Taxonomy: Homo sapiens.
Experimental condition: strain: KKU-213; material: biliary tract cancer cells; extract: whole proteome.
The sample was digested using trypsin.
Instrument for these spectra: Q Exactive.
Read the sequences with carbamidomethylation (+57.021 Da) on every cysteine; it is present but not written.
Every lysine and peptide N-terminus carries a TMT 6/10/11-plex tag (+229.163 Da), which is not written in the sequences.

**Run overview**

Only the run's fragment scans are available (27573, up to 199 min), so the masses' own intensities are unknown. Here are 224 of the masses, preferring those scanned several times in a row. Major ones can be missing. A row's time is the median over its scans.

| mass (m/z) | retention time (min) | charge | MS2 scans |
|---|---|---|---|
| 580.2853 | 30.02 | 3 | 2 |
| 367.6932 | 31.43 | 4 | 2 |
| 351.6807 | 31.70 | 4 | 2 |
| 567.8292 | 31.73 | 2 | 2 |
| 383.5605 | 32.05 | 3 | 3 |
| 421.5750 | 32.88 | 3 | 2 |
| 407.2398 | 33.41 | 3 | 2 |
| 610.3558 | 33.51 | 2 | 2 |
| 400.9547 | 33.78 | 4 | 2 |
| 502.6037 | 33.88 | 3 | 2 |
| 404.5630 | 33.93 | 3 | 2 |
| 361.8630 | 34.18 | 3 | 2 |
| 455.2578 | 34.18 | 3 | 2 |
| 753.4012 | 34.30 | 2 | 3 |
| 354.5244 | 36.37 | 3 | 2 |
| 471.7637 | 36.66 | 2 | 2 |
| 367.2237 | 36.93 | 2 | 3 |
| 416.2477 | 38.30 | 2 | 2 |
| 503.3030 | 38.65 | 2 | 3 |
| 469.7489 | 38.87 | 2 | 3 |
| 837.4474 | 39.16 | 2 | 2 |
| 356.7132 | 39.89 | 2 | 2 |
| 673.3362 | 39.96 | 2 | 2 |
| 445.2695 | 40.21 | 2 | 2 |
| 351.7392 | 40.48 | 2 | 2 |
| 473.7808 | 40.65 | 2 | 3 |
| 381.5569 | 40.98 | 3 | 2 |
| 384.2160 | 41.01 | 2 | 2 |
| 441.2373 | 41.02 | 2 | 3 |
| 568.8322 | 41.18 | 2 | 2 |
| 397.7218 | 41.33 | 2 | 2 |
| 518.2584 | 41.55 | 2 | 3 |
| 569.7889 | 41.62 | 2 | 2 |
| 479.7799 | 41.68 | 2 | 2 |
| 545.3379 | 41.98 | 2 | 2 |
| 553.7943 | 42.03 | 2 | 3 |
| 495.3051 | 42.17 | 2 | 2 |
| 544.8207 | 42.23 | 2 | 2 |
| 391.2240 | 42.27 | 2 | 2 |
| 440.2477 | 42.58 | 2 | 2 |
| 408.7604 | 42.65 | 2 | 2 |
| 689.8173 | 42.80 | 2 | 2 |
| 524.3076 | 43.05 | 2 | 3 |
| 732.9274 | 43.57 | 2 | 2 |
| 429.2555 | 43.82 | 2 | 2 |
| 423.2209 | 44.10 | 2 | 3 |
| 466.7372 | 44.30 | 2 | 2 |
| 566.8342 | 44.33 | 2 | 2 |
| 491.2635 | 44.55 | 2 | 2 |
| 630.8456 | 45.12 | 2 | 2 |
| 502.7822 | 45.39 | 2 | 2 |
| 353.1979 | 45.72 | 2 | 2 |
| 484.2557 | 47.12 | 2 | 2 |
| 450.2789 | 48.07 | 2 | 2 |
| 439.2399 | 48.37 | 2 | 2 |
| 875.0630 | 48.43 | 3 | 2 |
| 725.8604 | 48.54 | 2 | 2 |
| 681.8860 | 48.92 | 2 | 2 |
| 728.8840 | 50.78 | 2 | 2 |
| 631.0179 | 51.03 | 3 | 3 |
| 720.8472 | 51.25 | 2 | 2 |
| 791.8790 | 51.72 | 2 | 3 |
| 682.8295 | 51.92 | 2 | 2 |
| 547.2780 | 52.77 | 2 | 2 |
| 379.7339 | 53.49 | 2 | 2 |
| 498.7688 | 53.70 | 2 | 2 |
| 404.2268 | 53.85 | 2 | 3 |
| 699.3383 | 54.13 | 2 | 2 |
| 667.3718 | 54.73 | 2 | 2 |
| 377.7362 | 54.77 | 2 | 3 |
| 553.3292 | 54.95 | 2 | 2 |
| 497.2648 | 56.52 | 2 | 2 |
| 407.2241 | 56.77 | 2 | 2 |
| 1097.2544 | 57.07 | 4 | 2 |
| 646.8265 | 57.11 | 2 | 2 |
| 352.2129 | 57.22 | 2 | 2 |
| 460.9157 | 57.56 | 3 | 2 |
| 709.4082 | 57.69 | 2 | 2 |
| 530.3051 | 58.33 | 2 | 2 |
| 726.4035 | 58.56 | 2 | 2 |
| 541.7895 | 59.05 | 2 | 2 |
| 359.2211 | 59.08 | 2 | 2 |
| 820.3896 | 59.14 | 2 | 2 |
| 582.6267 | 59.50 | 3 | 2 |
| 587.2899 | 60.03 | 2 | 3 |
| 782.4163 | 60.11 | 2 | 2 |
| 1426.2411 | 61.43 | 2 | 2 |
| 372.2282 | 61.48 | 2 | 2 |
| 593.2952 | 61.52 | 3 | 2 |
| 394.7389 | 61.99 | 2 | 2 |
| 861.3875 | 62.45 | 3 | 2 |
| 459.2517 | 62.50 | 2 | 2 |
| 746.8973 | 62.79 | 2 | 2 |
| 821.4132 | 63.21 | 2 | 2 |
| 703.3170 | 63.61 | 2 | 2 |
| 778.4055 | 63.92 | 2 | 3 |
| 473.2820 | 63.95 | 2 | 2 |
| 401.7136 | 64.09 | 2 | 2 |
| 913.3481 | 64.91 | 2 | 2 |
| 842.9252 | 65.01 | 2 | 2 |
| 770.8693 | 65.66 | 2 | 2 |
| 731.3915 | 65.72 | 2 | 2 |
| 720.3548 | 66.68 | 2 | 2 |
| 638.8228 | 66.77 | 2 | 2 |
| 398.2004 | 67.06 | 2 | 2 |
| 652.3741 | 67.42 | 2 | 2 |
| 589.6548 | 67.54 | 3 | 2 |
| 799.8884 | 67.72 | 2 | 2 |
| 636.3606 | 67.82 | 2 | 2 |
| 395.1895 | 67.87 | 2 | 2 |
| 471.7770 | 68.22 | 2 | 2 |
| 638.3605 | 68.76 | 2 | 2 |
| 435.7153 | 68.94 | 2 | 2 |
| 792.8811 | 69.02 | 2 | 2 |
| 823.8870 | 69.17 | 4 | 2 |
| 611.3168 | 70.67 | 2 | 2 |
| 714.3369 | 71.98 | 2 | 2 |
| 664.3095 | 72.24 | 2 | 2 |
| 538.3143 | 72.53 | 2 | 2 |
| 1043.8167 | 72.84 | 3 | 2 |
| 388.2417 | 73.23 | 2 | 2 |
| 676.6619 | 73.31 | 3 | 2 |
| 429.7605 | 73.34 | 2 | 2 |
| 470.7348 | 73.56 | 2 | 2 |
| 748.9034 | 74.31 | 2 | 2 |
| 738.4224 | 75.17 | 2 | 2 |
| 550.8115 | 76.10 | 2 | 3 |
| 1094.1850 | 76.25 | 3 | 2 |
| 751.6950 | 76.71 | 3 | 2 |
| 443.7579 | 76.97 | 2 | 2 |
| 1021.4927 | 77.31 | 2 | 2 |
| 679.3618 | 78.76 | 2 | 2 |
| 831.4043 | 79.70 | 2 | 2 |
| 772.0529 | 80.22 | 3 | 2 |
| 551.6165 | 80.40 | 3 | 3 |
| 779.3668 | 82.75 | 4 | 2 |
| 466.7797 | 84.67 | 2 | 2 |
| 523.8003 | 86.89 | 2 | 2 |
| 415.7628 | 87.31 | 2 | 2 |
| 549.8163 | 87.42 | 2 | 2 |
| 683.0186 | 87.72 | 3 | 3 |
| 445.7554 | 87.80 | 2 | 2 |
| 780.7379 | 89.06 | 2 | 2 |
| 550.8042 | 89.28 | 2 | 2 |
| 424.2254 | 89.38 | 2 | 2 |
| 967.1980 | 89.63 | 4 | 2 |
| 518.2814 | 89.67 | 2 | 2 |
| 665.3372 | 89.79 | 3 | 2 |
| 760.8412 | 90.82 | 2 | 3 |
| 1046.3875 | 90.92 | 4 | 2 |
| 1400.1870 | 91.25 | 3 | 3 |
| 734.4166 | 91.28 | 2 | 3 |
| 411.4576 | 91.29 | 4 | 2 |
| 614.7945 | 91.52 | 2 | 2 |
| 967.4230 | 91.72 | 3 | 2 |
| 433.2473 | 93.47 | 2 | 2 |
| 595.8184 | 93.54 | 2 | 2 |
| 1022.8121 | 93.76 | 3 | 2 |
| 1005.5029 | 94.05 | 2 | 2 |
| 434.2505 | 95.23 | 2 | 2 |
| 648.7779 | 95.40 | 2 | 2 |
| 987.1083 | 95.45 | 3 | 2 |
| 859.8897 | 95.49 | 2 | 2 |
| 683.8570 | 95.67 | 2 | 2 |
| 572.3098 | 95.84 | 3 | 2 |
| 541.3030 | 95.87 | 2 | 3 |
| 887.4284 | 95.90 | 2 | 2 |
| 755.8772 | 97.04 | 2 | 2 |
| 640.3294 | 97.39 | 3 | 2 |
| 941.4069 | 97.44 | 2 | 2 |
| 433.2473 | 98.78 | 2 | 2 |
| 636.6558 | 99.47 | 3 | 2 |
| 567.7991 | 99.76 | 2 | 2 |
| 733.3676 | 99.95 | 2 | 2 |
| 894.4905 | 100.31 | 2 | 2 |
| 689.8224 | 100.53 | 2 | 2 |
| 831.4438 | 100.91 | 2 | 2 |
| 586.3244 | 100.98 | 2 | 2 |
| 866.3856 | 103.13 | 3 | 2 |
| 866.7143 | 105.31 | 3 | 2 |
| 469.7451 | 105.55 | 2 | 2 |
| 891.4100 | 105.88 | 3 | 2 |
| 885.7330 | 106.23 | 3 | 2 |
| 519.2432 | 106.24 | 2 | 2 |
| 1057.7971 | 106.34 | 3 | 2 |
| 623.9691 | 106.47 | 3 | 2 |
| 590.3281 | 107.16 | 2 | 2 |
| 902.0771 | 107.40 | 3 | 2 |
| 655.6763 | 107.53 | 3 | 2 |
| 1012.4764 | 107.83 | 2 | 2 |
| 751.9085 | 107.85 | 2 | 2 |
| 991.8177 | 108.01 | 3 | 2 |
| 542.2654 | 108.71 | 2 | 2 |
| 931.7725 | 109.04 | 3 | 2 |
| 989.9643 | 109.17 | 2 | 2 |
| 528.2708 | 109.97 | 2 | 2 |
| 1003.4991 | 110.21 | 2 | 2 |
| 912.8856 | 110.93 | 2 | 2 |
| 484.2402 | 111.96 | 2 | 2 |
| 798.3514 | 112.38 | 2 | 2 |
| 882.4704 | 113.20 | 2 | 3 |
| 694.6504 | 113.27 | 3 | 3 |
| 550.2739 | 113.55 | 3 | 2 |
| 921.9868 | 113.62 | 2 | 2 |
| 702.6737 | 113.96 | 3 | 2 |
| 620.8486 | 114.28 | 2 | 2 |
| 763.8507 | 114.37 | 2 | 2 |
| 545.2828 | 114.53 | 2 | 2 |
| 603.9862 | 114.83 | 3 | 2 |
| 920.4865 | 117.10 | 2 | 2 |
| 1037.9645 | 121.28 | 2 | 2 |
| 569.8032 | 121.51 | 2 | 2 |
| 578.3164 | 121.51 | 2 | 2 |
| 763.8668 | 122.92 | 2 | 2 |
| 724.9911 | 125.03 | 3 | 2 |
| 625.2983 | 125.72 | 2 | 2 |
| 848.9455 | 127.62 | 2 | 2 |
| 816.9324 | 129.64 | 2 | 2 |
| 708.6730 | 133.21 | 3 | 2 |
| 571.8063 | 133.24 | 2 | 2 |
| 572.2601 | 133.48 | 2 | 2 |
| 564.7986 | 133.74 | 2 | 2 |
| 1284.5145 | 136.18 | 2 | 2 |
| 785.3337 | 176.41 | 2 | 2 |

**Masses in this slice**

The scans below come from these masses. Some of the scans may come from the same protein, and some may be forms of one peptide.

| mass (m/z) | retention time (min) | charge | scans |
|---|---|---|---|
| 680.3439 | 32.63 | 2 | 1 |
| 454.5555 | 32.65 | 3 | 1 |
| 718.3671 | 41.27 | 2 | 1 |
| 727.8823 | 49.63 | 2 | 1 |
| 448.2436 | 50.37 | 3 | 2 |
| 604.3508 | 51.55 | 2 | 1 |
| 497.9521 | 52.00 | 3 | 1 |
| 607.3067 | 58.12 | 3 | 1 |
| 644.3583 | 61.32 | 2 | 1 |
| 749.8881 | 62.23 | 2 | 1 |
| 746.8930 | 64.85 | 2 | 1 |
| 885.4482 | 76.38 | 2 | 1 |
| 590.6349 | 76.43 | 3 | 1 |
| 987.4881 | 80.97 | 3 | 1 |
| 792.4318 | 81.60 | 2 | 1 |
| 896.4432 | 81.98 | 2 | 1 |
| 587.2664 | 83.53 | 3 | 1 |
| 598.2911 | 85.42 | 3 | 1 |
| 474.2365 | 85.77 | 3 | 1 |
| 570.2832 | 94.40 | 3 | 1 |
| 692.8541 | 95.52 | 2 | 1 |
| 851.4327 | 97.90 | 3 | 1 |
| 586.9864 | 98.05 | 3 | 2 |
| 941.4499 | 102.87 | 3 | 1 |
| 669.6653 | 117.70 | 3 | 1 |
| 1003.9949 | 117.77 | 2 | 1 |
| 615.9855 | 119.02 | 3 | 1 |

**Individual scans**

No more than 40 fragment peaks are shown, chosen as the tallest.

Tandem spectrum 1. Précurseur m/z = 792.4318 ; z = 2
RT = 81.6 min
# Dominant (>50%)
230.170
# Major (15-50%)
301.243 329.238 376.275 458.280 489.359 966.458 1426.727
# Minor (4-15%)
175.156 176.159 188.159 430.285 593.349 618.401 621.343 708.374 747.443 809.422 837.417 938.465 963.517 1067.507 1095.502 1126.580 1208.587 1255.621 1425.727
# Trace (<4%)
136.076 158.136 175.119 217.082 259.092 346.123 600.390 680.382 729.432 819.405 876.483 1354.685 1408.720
Ions assigned:
- y1 +K, 376.275
- y2 +L, 489.359
- y3 +E, 618.401
- y4 +E, 747.443
- y5 +E, 876.483
- y6 +S, 963.517
- y7 +Y, 1126.580
- y8 +E, 1255.621
- b1 +V, 329.238
- b2 +E, 458.280
- b3 +Y, 621.343
- b4 +S, 708.374
- b5 +E, 837.417
- b6 +E, 966.458
- b7 +E, 1095.502
- b8 +L, 1208.587
- y3-H2O, 600.390
- y4-H2O, 729.432
- b5-H2O, 819.405
- a1, 301.243
- a2, 430.285
- a3, 593.349
- a4, 680.382
- a5, 809.422
- a6, 938.465
- a7, 1067.507
- int SE, 217.082
- int EE, 259.092
- int SEE, 346.123
- Imm-Y, 136.076
- cleaved tag, 230.170
Best hit: VEYSEEELK (confidence 99%)

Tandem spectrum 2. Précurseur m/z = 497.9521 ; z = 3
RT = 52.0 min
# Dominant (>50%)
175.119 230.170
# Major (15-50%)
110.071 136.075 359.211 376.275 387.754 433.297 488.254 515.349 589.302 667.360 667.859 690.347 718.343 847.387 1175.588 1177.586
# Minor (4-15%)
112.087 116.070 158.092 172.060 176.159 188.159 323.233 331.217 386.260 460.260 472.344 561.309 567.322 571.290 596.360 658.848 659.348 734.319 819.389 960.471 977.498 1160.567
Ions assigned:
- y1 +R, 175.119
- y3++ +LK, 323.233
- y4++ +E, 387.754
- y7++ +ETE, 567.322
- b1 +E, 359.211
- b2 +E, 488.254
- b3 +T, 589.302
- b4 +E, 718.343
- b5 +E, 847.387
- b6 +L, 960.471
- y1-NH3, 158.092
- y2-NH3, 515.349
- b3-H2O, 571.290
- a1, 331.217
- a2, 460.260
- a3, 561.309
- a4, 690.347
- a5, 819.389
- Imm-R-NH3, 112.087
- cleaved tag, 230.170
Best hit: EETEELKR (confidence 99%)

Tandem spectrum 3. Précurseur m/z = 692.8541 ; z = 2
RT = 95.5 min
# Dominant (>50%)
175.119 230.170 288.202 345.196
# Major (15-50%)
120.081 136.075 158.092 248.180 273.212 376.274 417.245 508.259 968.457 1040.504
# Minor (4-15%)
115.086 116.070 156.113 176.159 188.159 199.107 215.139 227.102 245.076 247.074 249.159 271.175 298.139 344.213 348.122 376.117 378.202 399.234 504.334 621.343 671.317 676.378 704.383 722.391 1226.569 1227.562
Ions assigned:
- y1 +R, 175.119
- y2 +L, 288.202
- y3 +E, 417.245
- y8, 1040.504
- b1 +N(deam), 345.196
- b2 +Y, 508.259
- b3 +I, 621.343
- b4 +T, 722.391
- b6 +MD, 968.457
- y1-NH3, 158.092
- y2-NH3, 271.175
- y3-H2O, 399.234
- b4-H2O, 704.383
- int IT, 215.139
- int DE, 245.076
- int MD, 247.074
- int TMD, 348.122
- int MDE, 376.117
- int YIT, 378.202
- Imm-Y, 136.075
- cleaved tag, 230.170
Best hit: N(deam)YITMDELR (confidence 99%)

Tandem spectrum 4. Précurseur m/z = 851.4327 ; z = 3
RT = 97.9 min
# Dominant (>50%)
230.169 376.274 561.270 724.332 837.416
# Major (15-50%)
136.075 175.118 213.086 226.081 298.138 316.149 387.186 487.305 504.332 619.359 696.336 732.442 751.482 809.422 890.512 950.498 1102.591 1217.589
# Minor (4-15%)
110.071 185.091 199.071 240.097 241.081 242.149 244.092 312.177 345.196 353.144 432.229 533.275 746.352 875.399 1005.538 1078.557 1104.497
Ions assigned:
- y1 +K, 376.274
- y2 +Q, 504.332
- y3 +D, 619.359
- y4 +L, 732.442
- y6 +GT, 890.512
- y7 +D, 1005.538
- y8 +P, 1102.591
- b1 +D, 345.196
- b2 +S, 432.229
- b3 +E, 561.270
- b4 +Y, 724.332
- b5 +L, 837.416
- b6 +L, 950.498
- b7 +Q, 1078.557
- y2-NH3, 487.305
- a3, 533.275
- a4, 696.336
- a5, 809.422
- int PD-CO, 185.091
- int PD, 213.086
- int EN-H2O, 226.081
- int LQ, 242.149
- int EN, 244.092
- int DGTL, 387.186
- Imm-Y, 136.075
- cleaved tag, 230.169
Best hit: DSEYLLQENEPDGTLDQK (confidence 99%)

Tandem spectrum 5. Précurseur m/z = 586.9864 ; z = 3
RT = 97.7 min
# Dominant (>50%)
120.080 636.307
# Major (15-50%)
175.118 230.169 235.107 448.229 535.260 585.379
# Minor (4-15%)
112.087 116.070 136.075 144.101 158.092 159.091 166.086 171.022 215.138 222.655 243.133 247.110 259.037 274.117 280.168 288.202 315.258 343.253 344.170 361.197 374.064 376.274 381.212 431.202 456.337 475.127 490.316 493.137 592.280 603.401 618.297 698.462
Ions assigned:
- y1 +R, 175.118
- y2 +L, 288.202
- y3++ +R, 222.655
- y4++ +D, 280.168
- b1 +I, 343.253
- b2 +L, 456.337
- b3 +E, 585.379
- b4 +L, 698.462
- y1-NH3, 158.092
- a1, 315.258
- Imm-R-NH3, 112.087
- cleaved tag, 230.169
Best hit: ILELEEEN(deam)DRLR (confidence 95%)

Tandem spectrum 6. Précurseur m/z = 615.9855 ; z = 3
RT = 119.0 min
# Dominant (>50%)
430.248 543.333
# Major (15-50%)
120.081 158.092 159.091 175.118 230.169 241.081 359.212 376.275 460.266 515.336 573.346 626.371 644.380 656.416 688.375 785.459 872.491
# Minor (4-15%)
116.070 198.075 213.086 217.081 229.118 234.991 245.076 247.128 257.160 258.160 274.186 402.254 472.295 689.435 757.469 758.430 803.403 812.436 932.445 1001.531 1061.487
Ions assigned:
- y1 +R, 175.118
- y2 +V, 274.186
- y3 +W, 460.266
- y4 +L, 573.346
- y5 +D, 688.375
- y6 +D, 803.403
- y7 +E, 932.445
- y8 +E, 1061.487
- b1 +E, 359.212
- b2 +A, 430.248
- b3 +I, 543.333
- b4 +L, 656.416
- b5 +E, 785.459
- y1-NH3, 158.092
- y2-NH3, 257.160
- a2, 402.254
- a3, 515.336
- a5, 757.469
- int ED-CO, 217.081
- int DL, 229.118
- int ED, 245.076
- Imm-W, 159.091
- cleaved tag, 230.169
Best hit: EAILEEEDDLWVR (confidence 99%)

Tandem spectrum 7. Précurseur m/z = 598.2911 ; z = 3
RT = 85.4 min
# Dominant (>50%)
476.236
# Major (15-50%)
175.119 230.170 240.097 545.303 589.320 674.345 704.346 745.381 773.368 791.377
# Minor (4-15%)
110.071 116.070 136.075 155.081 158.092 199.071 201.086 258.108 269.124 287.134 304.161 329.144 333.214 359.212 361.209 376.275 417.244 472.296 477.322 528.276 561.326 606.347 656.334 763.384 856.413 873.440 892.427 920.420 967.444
Ions assigned:
- y1 +R, 175.119
- y2 +E, 304.161
- y3 +L, 417.244
- y4 +Q, 545.303
- y5 +E, 674.345
- y6 +A, 745.381
- y7 +Q, 873.440
- b1 +M, 361.209
- b2 +D, 476.236
- b3 +L, 589.320
- b4 +N(deam), 704.346
- b5 +S, 791.377
- b6 +E, 920.420
- y1-NH3, 158.092
- y2-NH3, 287.134
- y4-NH3, 528.276
- y5-H2O, 656.334
- y7-NH3, 856.413
- b5-H2O, 773.368
- a1, 333.214
- a3, 561.326
- a5, 763.384
- a6, 892.427
- int AE, 201.086
- int EQ-H2O, 240.097
- int EQ, 258.108
- int EQA, 329.144
- cleaved tag, 230.170
Best hit: MDLN(deam)SEQAEQLER (confidence 99%)

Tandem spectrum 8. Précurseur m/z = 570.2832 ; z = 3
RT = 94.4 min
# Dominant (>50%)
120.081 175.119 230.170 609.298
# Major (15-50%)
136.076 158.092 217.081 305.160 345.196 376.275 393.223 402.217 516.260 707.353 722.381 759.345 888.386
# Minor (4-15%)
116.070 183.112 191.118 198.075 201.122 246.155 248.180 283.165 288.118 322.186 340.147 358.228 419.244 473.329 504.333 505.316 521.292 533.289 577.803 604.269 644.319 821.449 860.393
Ions assigned:
- y1 +R, 175.119
- y2 +F, 322.186
- y3 +A, 393.223
- y5 +SE, 609.298
- y6 +L, 722.381
- y7 +V, 821.449
- b1 +N(deam), 345.196
- b2 +G, 402.217
- b3 +N, 516.260
- b4 +Q, 644.319
- b5 +D, 759.345
- b6 +E, 888.386
- y1-NH3, 158.092
- y2-NH3, 305.160
- a6, 860.393
- int LS-H2O, 183.112
- int LS, 201.122
- int SE, 217.081
- int SEA, 288.118
- Imm-F, 120.081
- cleaved tag, 230.170
Best hit: N(deam)GNQDEVLSEAFR (confidence 99%)

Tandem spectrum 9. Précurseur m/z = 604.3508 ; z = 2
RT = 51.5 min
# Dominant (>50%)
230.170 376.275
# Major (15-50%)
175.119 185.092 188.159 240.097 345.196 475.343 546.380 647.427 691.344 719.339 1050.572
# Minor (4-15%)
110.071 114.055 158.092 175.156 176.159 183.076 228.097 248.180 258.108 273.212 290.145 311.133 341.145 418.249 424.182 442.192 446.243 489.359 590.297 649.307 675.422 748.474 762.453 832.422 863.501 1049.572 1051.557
Ions assigned:
- y1 +K, 376.275
- y2 +I, 489.359
- y4 +GE, 675.422
- y5 +S, 762.453
- y6 +T, 863.501
- b1 +D, 345.196
- b2 +T, 446.243
- b4 +SG, 590.297
- b5 +E, 719.339
- b6 +I, 832.422
- a2, 418.249
- a5, 691.344
- cleaved tag, 230.170
Best hit: DTSGEIK (confidence 99%)

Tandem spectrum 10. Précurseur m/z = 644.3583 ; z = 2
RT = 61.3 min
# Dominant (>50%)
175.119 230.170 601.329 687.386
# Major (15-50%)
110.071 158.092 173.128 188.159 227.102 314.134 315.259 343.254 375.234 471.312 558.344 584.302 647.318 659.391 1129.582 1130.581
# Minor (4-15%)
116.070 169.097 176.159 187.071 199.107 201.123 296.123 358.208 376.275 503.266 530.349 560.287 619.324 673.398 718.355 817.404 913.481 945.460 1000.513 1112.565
Ions assigned:
- y1 +R, 175.119
- y3 +SI, 375.234
- y5 +PE, 601.329
- y7 +SE, 817.404
- y8 +Q, 945.460
- b1 +L, 343.254
- b2 +Q, 471.312
- b3 +S, 558.344
- b4 +E, 687.386
- b6 +PE, 913.481
- b7 +S, 1000.513
- y1-NH3, 158.092
- y3-NH3, 358.208
- y5-NH3, 584.302
- a1, 315.259
- a3, 530.349
- a4, 659.391
- int SI-CO, 173.128
- int EP-CO, 199.107
- int SI, 201.123
- int EP, 227.102
- int SEP-H2O, 296.123
- int SEP, 314.134
- cleaved tag, 230.170
Best hit: LQSEPESIR (confidence 99%)
Likely co-fragmented peptide: SADGSAPAGEGEGVTLQR, charge 3, m/z 644.33; its peaks: b3 503.266, b4 560.287, b5 647.318, y6 673.398, b6 718.355

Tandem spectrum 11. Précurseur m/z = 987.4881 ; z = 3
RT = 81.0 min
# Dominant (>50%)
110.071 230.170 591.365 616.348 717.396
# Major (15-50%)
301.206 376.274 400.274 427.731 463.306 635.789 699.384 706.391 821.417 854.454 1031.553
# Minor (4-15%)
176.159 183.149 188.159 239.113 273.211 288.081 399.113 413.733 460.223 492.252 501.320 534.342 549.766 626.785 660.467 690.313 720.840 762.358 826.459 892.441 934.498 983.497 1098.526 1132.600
Ions assigned:
- y1 +K, 376.274
- y2 +S, 463.306
- y3 +A, 534.342
- y4 +G, 591.365
- y5 +D, 706.391
- y6 +D, 821.417
- y7 +L, 934.498
- y8 +P, 1031.553
- y9 +T, 1132.600
- b1 +A, 301.206
- b2 +V, 400.274
- b3 +T, 501.320
- b4 +D, 616.348
- b5 +T, 717.396
- b6 +H, 854.454
- b6++, 427.731
- b7 +E, 983.497
- b7++, 492.252
- b8 +N(deam), 1098.526
- b8++, 549.766
- b10++ +GD, 635.789
- b12++ +LG, 720.840
- b5-H2O, 699.384
- b10-H2O++, 626.785
- b13-H2O++, 762.358
- a1, 273.211
- a6, 826.459
- int TH, 239.113
- int N(deam)GD, 288.081
- Imm-H, 110.071
- cleaved tag, 230.170
Best hit: AVTDTHEN(deam)GDLGTASETPLDDGASK (confidence 99%)

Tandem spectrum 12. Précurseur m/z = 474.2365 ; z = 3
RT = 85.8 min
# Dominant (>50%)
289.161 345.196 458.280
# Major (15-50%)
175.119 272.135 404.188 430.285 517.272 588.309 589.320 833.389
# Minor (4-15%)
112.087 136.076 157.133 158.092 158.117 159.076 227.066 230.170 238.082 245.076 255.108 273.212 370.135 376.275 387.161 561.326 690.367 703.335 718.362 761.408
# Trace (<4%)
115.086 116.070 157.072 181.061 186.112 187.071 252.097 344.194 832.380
Ions assigned:
- y1 +R, 175.119
- y2 +N, 289.161
- y3 +D, 404.188
- y4 +I, 517.272
- y5 +A, 588.309
- y6 +D, 703.335
- y7 +E, 832.380
- b1 +D, 345.196
- b2 +I, 458.280
- b3 +M, 589.320
- b4 +E, 718.362
- b5 +D, 833.389
- y1-NH3, 158.092
- y2-NH3, 272.135
- y3-NH3, 387.161
- a2, 430.285
- a3, 561.326
- a4, 690.367
- int DA-CO, 159.076
- int DA, 187.071
- int ED-H2O, 227.066
- int ED, 245.076
- Imm-R-NH3, 112.087
- cleaved tag, 230.170
Best hit: DIMEDAIDNR (confidence 99%)

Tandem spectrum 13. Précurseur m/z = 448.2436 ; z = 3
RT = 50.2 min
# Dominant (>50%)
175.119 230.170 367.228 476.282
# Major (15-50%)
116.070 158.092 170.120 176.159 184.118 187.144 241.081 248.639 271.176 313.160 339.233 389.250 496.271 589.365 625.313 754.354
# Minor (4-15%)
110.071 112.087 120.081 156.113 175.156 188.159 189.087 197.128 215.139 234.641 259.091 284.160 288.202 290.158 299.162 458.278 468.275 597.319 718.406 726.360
Ions assigned:
- y1 +R, 175.119
- b1 +H, 367.228
- b1++, 184.118
- b2 +E, 496.271
- b2++, 248.639
- y1-NH3, 158.092
- a1, 339.233
- a2, 468.275
- Imm-H, 110.071
- Imm-R-NH3, 112.087
- cleaved tag, 230.170
Best hit: HELTHPSHR (confidence 75%)

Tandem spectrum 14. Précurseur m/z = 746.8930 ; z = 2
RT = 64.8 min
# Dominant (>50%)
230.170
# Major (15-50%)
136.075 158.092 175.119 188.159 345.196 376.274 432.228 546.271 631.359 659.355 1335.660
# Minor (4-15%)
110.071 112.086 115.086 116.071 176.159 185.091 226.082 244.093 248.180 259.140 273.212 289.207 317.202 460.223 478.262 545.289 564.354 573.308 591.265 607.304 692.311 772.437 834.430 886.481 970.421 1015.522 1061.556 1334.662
Ions assigned:
- y1 +R, 175.119
- y4 +TTT, 478.262
- y5 +E, 607.304
- y7 +IN, 834.430
- y9 +NI, 1061.556
- b1 +S, 317.202
- b2 +N(deam), 432.228
- b3 +N, 546.271
- b4 +I, 659.355
- b5 +I, 772.437
- b6 +N, 886.481
- b7 +E, 1015.522
- y1-NH3, 158.092
- y2-NH3, 259.140
- a1, 289.207
- a4, 631.359
- int NE-H2O, 226.082
- int NE, 244.093
- Imm-R-NH3, 112.086
- cleaved tag, 230.170
Best hit: SN(deam)NIINETTTR (confidence 99%)

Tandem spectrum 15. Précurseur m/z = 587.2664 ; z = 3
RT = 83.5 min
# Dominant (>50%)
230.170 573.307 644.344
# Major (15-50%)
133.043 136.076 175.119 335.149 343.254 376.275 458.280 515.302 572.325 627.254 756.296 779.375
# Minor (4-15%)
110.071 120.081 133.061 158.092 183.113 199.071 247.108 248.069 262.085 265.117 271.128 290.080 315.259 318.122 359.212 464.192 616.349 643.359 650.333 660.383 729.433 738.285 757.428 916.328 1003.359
Ions assigned:
- y1 +R, 175.119
- y2 +C, 335.149
- y3 +E, 464.192
- y4 +Y, 627.254
- y5 +E, 756.296
- y6 +C, 916.328
- y7 +S, 1003.359
- b1 +I, 343.254
- b2 +N(deam), 458.280
- b3 +D, 573.307
- b4 +A, 644.344
- b5 +L, 757.428
- y1-NH3, 158.092
- y2-NH3, 318.122
- y5-H2O, 738.285
- a1, 315.259
- a4, 616.349
- a5, 729.433
- int SC, 248.069
- int CE-CO, 262.085
- int CE, 290.080
- Imm-C(cam), 133.043
- Imm-Y, 136.076
- cleaved tag, 230.170
Best hit: IN(deam)DALSCEYECR (confidence 99%)

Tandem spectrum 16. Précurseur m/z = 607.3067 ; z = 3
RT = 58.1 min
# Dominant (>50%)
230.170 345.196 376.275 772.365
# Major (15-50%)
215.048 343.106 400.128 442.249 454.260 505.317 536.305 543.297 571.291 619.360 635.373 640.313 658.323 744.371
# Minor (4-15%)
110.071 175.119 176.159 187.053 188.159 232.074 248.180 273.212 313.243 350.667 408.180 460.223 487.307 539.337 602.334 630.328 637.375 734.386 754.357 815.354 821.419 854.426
Ions assigned:
- y1 +K, 376.275
- y2 +E, 505.317
- y3 +N, 619.360
- y4 +D, 734.386
- y5 +S, 821.419
- y10+++, 460.223
- b1 +D, 345.196
- b2 +P, 442.249
- b3 +E, 571.291
- b4 +S, 658.323
- b5 +N, 772.365
- y2-H2O, 487.307
- y3-NH3, 602.334
- b4-H2O, 640.313
- b5-H2O, 754.357
- a3, 543.297
- a4, 630.328
- a5, 744.371
- cleaved tag, 230.170
Best hit: DPESNINSDNEK (confidence 99%)

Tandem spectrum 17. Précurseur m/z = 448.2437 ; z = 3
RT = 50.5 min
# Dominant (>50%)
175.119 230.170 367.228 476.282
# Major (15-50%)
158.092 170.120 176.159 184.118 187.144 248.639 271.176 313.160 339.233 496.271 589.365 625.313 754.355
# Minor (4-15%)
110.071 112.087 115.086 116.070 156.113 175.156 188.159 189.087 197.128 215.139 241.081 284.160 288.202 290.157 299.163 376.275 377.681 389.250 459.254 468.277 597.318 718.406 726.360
Ions assigned:
- y1 +R, 175.119
- b1 +H, 367.228
- b1++, 184.118
- b2 +E, 496.271
- b2++, 248.639
- y1-NH3, 158.092
- a1, 339.233
- a2, 468.277
- Imm-H, 110.071
- Imm-R-NH3, 112.087
- cleaved tag, 230.170
Best hit: HELTHPSHR (confidence 35%)

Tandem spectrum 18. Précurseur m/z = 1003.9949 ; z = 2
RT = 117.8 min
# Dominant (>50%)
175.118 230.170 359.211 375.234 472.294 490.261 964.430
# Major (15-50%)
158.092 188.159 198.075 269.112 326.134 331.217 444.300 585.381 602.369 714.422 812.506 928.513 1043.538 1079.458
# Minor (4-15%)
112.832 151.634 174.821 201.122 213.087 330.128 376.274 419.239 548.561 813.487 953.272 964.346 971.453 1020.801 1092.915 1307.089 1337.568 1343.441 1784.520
Ions assigned:
- y1 +R, 175.118
- y3 +SL, 375.234
- y4 +D, 490.261
- y8, 964.430
- y9 +D, 1079.458
- b1 +E, 359.211
- b2 +L, 472.294
- b3 +I, 585.381
- b4 +E, 714.422
- b5 +V, 813.487
- b6 +D, 928.513
- b7 +D, 1043.538
- y1-NH3, 158.092
- a1, 331.217
- a2, 444.300
- int SL, 201.122
- int VDD, 330.128
- cleaved tag, 230.170
Best hit: ELIEVDDVMEDDSLR (confidence 99%)

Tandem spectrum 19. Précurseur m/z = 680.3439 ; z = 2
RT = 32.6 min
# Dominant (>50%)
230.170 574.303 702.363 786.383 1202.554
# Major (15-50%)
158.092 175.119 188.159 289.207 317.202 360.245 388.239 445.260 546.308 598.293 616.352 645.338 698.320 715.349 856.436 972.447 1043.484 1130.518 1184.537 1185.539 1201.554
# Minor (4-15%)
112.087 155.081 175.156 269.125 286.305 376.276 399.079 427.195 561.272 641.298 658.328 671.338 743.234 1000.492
Ions assigned:
- y1 +R, 175.119
- y6, 561.272
- y7 +P, 658.328
- y8 +G, 715.349
- y9 +A, 786.383
- y11 +GE, 972.447
- y12 +A, 1043.484
- b1 +S, 317.202
- b2 +A, 388.239
- b3 +G, 445.260
- b4 +E, 574.303
- b5 +A, 645.338
- b6 +G, 702.363
- b8 +PG, 856.436
- b10 +GS, 1000.492
- y1-NH3, 158.092
- y7-NH3, 641.298
- y8-NH3, 698.320
- a1, 289.207
- a2, 360.245
- a4, 546.308
- precursor-H2O++, 671.338
- int GP, 155.081
- int GPGG, 269.125
- int PGGSQ, 427.195
- Imm-R-NH3, 112.087
- cleaved tag, 230.170
Best hit: SAGEAGPGGSQGR (confidence 99%)

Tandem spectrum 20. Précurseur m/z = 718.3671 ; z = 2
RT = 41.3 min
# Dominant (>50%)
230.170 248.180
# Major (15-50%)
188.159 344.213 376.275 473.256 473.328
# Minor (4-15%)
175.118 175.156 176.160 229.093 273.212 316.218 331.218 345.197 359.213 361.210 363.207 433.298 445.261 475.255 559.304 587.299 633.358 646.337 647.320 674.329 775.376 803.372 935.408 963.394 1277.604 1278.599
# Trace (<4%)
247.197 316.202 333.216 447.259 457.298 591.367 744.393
Ions assigned:
- y1 +K, 376.275
- y2 +P, 473.328
- y3 +C, 633.358
- b1 +N, 344.213
- b2 +E, 473.256
- b3 +N, 587.299
- b4 +S, 674.329
- b5 +E, 803.372
- b6 +C, 963.394
- y4-H2O, 744.393
- a1, 316.218
- a2, 445.261
- a3, 559.304
- a4, 646.337
- a5, 775.376
- a6, 935.408
- cleaved tag, 230.170
Best hit: NENSECPK (confidence 99%)

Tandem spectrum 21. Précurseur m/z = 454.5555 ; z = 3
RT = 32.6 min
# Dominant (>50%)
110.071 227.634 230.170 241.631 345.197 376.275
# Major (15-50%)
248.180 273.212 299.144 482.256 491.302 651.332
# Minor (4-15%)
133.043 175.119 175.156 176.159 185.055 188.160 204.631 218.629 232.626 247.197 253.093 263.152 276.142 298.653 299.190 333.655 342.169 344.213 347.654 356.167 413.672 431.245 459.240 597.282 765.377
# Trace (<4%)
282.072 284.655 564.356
Ions assigned:
- y1 +K, 376.275
- y2 +D, 491.302
- y3 +C, 651.332
- y4 +N, 765.377
- b1 +N(deam), 345.197
- b2 +H, 482.256
- b2++, 241.631
- b3 +D, 597.282
- b3++, 299.144
- b4++ +N, 356.167
- b2-H2O++, 232.626
- b4-NH3++, 347.654
- int HD, 253.093
- Imm-H, 110.071
- Imm-C(cam), 133.043
- cleaved tag, 230.170
Best hit: N(deam)HDNCDK (confidence 99%)

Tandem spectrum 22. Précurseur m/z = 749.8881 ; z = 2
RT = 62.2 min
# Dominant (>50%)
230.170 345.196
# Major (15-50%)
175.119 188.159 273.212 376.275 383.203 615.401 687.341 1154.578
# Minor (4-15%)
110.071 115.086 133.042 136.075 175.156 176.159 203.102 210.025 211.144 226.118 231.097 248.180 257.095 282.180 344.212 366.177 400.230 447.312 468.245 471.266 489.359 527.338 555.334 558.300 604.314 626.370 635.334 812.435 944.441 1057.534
Ions assigned:
- y1 +R, 175.119
- y3 +PQ, 400.230
- y4 +A, 471.266
- y5 +S, 558.300
- y6 +E, 687.341
- y9 +AAD, 944.441
- y10 +L, 1057.534
- y11 +P, 1154.578
- b1 +D, 345.196
- b3 +PL, 555.334
- b4 +A, 626.370
- b6 +AD, 812.435
- y3-NH3, 383.203
- a3, 527.338
- int PL, 211.144
- int PQ, 226.118
- int PLA, 282.180
- int PLAAD, 468.245
- cleaved tag, 230.170
Best hit: DPLAADESAPQR (confidence 99%)

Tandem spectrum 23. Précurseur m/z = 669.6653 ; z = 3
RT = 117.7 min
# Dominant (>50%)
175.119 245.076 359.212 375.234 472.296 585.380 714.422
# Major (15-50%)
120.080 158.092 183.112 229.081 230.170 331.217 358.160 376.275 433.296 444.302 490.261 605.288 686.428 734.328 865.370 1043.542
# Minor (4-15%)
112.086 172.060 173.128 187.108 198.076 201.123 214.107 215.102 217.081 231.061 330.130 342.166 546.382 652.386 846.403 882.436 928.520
Same neutral mass as scan 18, in a different charge state and at about the same time. The peaks in common include that scan's b2, b3, b4, b6, b7, y1, y3 and y4.
Ions assigned:
- y1 +R, 175.119
- y3 +SL, 375.234
- y4 +D, 490.261
- y5 +D, 605.288
- y6 +E, 734.328
- y7 +M, 865.370
- b1 +E, 359.212
- b2 +L, 472.296
- b3 +I, 585.380
- b4 +E, 714.422
- b6 +VD, 928.520
- b7 +D, 1043.542
- y1-NH3, 158.092
- a1, 331.217
- a2, 444.302
- a4, 686.428
- int SL-CO, 173.128
- int SL-H2O, 183.112
- int VD-CO, 187.108
- int SL, 201.123
- int VD, 215.102
- int ED-CO, 217.081
- int DD, 231.061
- int ED, 245.076
- int VDD, 330.130
- Imm-R-NH3, 112.086
- cleaved tag, 230.170
Best hit: ELIEVDDVMEDDSLR (confidence 99%)

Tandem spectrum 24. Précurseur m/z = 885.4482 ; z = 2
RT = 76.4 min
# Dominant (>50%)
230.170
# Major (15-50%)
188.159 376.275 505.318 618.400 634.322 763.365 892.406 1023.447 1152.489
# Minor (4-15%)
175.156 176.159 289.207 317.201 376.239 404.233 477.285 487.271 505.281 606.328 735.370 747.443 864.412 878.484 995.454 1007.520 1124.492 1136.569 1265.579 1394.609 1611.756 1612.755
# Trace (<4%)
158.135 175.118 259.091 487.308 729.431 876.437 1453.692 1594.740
Ions assigned:
- y1 +K, 376.275
- y2 +E, 505.318
- y3 +I, 618.400
- y4 +E, 747.443
- y5 +M, 878.484
- y6 +E, 1007.520
- y7 +E, 1136.569
- y10 +STE, 1453.692
- b1 +S, 317.201
- b2 +S, 404.233
- b3 +T, 505.281
- b4 +E, 634.322
- b5 +E, 763.365
- b6 +E, 892.406
- b7 +M, 1023.447
- b8 +E, 1152.489
- b9 +I, 1265.579
- b10 +E, 1394.609
- y2-H2O, 487.308
- y4-H2O, 729.431
- b3-H2O, 487.271
- a1, 289.207
- a2, 376.239
- a3, 477.285
- a4, 606.328
- a5, 735.370
- a6, 864.412
- a7, 995.454
- a8, 1124.492
- precursor-H2O++, 876.437
- int EE, 259.091
- cleaved tag, 230.170
Best hit: SSTEEEMEIEK (confidence 99%)

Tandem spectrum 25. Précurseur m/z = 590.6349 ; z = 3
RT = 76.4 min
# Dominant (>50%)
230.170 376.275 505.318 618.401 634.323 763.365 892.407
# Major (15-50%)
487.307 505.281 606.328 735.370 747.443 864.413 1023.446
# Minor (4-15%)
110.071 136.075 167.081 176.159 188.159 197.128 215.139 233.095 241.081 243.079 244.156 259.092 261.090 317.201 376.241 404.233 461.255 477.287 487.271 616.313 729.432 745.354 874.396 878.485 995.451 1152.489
The same neutral mass as scan 24, at another charge and at about the same time. The peaks in common include that scan's b6, b7, b8, y1, y2, y3, y4 and y5.
Ions assigned:
- y1 +K, 376.275
- y2 +E, 505.318
- y3 +I, 618.401
- y4 +E, 747.443
- y5 +M, 878.485
- b1 +S, 317.201
- b2 +S, 404.233
- b3 +T, 505.281
- b4 +E, 634.323
- b5 +E, 763.365
- b6 +E, 892.407
- b7 +M, 1023.446
- b8 +E, 1152.489
- y2-H2O, 487.307
- y2-H2O++, 244.156
- y4-H2O, 729.432
- b3-H2O, 487.271
- b4-H2O, 616.313
- b5-H2O, 745.354
- b6-H2O, 874.396
- a2, 376.241
- a3, 477.287
- a4, 606.328
- a5, 735.370
- a6, 864.413
- a7, 995.451
- int EM-CO, 233.095
- int EE-H2O, 241.081
- int EM-H2O, 243.079
- int EE, 259.092
- int EM, 261.090
- cleaved tag, 230.170
Best hit: SSTEEEMEIEK (confidence 99%)

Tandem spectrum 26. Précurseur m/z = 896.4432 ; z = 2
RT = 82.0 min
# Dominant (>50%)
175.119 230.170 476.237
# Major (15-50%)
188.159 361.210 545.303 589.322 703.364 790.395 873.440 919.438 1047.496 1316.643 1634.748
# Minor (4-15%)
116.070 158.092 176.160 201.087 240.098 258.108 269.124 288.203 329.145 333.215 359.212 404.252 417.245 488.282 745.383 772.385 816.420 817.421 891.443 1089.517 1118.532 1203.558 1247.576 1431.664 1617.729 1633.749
Relative to scan 7, the neutral mass is about 0.98 Da lighter. Recurring here: scan 7's b1, b2, b3, y1, y3, y4, y6 and y7. Moved by the same mass: scan 7's b4 to 703.364, b5 to 790.395, b6 to 919.438.
Ions assigned:
- y1 +R, 175.119
- y3 +LE, 417.245
- y4 +Q, 545.303
- y6 +AE, 745.383
- y7 +Q, 873.440
- y9 +SE, 1089.517
- y10 +N, 1203.558
- y11 +L, 1316.643
- y12 +D, 1431.664
- b1 +M, 361.210
- b2 +D, 476.237
- b3 +L, 589.322
- b4 +N, 703.364
- b5 +S, 790.395
- b6 +E, 919.438
- b7 +Q, 1047.496
- b8 +A, 1118.532
- b9 +E, 1247.576
- y1-NH3, 158.092
- b5-H2O, 772.385
- a1, 333.215
- a6, 891.443
- int AE, 201.087
- int EQ-H2O, 240.098
- int EQ, 258.108
- int EQA, 329.145
- cleaved tag, 230.170
Best hit: MDLNSEQAEQLER (confidence 99%)

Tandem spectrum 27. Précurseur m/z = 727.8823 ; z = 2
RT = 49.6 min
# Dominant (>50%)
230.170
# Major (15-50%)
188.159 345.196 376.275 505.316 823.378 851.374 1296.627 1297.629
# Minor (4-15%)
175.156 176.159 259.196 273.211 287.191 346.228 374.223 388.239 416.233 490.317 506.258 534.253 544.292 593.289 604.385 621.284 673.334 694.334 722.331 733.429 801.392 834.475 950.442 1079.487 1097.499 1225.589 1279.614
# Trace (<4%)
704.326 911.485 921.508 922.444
Ions assigned:
- y1 +K, 376.275
- y2 +E, 505.316
- y3 +V, 604.385
- y4 +E, 733.429
- y5 +T, 834.475
- y6 +S, 921.508
- b1 +G, 287.191
- b2 +S, 374.223
- b3 +C, 534.253
- b4 +S, 621.284
- b5 +T, 722.331
- b6 +E, 851.374
- b7 +V, 950.442
- b8 +E, 1079.487
- b5-H2O, 704.326
- a1, 259.196
- a2, 346.228
- a3, 506.258
- a4, 593.289
- a5, 694.334
- a6, 823.378
- a7, 922.444
- cleaved tag, 230.170
Best hit: GSCSTEVEK (confidence 99%)

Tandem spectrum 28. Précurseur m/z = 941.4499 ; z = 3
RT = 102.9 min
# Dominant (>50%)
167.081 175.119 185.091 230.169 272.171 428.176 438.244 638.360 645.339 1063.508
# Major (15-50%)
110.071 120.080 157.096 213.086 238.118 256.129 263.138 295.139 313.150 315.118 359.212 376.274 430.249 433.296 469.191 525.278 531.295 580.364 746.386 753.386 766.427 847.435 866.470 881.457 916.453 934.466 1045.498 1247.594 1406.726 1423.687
Ions assigned:
- y1 +R, 175.119
- y2 +P, 272.171
- b1 +E, 359.212
- b2 +A, 430.249
- b3 +T, 531.295
- b4 +N, 645.339
- b5 +T, 746.386
- b6 +T, 847.435
- b7 +S, 934.466
- b8 +E, 1063.508
- b10 +PS, 1247.594
- y4-H3PO4, 438.244
- y5-H3PO4, 525.278
- y6-H3PO4, 638.360
- y7-H3PO4, 753.386
- y8-H3PO4, 866.470
- y13-H3PO4, 1406.726
- b7-H2O, 916.453
- b8-H2O, 1045.498
- int PS-CO, 157.096
- int PS-H2O, 167.081
- int PS, 185.091
- int PSA-H2O, 238.118
- int PSA, 256.129
- int PSQ-H2O, 295.139
- int PSQ, 313.150
- int PSQD, 428.176
- cleaved tag, 230.169
Best hit: EATNTTSEPSAPSQDLLDLSPS(ph)PR (confidence 95%)

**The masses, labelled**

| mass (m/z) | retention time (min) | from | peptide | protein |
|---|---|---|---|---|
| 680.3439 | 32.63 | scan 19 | SAGEAGPGGSQGR | NOM1 |
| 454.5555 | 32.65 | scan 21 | N(deam)HDNCDK | STXBP3 |
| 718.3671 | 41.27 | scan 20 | NENSECPK | RBM28 |
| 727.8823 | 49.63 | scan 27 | GSCSTEVEK | ATP6V1G1 |
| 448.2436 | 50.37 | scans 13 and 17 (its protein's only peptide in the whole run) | HELTHPSHR (uncertain) | ZNF786, if the peptide is right (rests on one peptide) |
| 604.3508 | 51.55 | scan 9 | DTSGEIK | GOPC |
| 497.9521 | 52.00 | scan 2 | EETEELKR | XRCC6 |
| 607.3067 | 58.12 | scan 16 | DPESNINSDNEK | DHX36 |
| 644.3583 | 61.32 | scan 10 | LQSEPESIR | CLTA |
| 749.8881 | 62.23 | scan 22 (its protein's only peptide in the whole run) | DPLAADESAPQR | LTV1 (rests on one peptide) |
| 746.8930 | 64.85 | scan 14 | SN(deam)NIINETTTR | SMC4 |
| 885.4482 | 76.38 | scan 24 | SSTEEEMEIEK | GOLGB1 |
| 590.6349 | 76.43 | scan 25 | SSTEEEMEIEK | GOLGB1 |
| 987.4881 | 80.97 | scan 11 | AVTDTHEN(deam)GDLGTASETPLDDGASK | GOPC |
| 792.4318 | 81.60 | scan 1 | VEYSEEELK | XRCC6 |
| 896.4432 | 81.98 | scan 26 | MDLNSEQAEQLER | FAM98B |
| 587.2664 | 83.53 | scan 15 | IN(deam)DALSCEYECR | FAM98B |
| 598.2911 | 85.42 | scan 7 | MDLN(deam)SEQAEQLER | FAM98B |
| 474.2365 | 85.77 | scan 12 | DIMEDAIDNR | STXBP3 |
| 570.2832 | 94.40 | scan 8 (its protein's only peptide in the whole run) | N(deam)GNQDEVLSEAFR | SENP1 (rests on one peptide) |
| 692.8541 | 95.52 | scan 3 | N(deam)YITMDELR | ACTN1 |
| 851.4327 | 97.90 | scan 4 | DSEYLLQENEPDGTLDQK | DHX36 |
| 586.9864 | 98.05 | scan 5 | ILELEEEN(deam)DRLR | GOLGB1 |
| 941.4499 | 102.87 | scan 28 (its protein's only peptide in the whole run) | EATNTTSEPSAPSQDLLDLSPS(ph)PR | TOM1L1 (rests on one peptide) |
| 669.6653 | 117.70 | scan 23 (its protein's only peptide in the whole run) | ELIEVDDVMEDDSLR | GPN3 (rests on one peptide) |
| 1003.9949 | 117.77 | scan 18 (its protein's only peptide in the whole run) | ELIEVDDVMEDDSLR | GPN3 (rests on one peptide) |
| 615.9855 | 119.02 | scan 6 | EAILEEEDDLWVR | STXBP3 |

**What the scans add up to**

- Scans 1 and 2: 2 peptides of X-ray repair cross-complementing protein 6 (XRCC6, P12956). These scans cover residues 332-339 and 557-565 of its 609 residues.
- Scans 4 and 16: 2 peptides of ATP-dependent DNA/RNA helicase DHX36 (DHX36, Q9H2U1). These scans cover residues 166-183 and 818-829 of its 1008 residues.
- Scans 5, 24 and 25: 2 peptides of Golgin subfamily B member 1 (GOLGB1, Q14789). These scans cover residues 138-148 and 1689-1700 of its 3259 residues.
- Scans 6, 12 and 21: 3 peptides of Syntaxin-binding protein 3 (STXBP3, O00186). These scans cover residues 279-291, 398-404 and 480-489 of its 592 residues.
- Scans 7, 15 and 26: 2 peptides of Protein FAM98B (FAM98B, Q52LJ0). These scans cover residues 197-221 of its 433 residues.
- Scans 9 and 11: 2 peptides of Golgi-associated PDZ and coiled-coil motif-containing protein (GOPC, Q9HD26). These scans cover residues 410-416 and 425-449 of its 462 residues.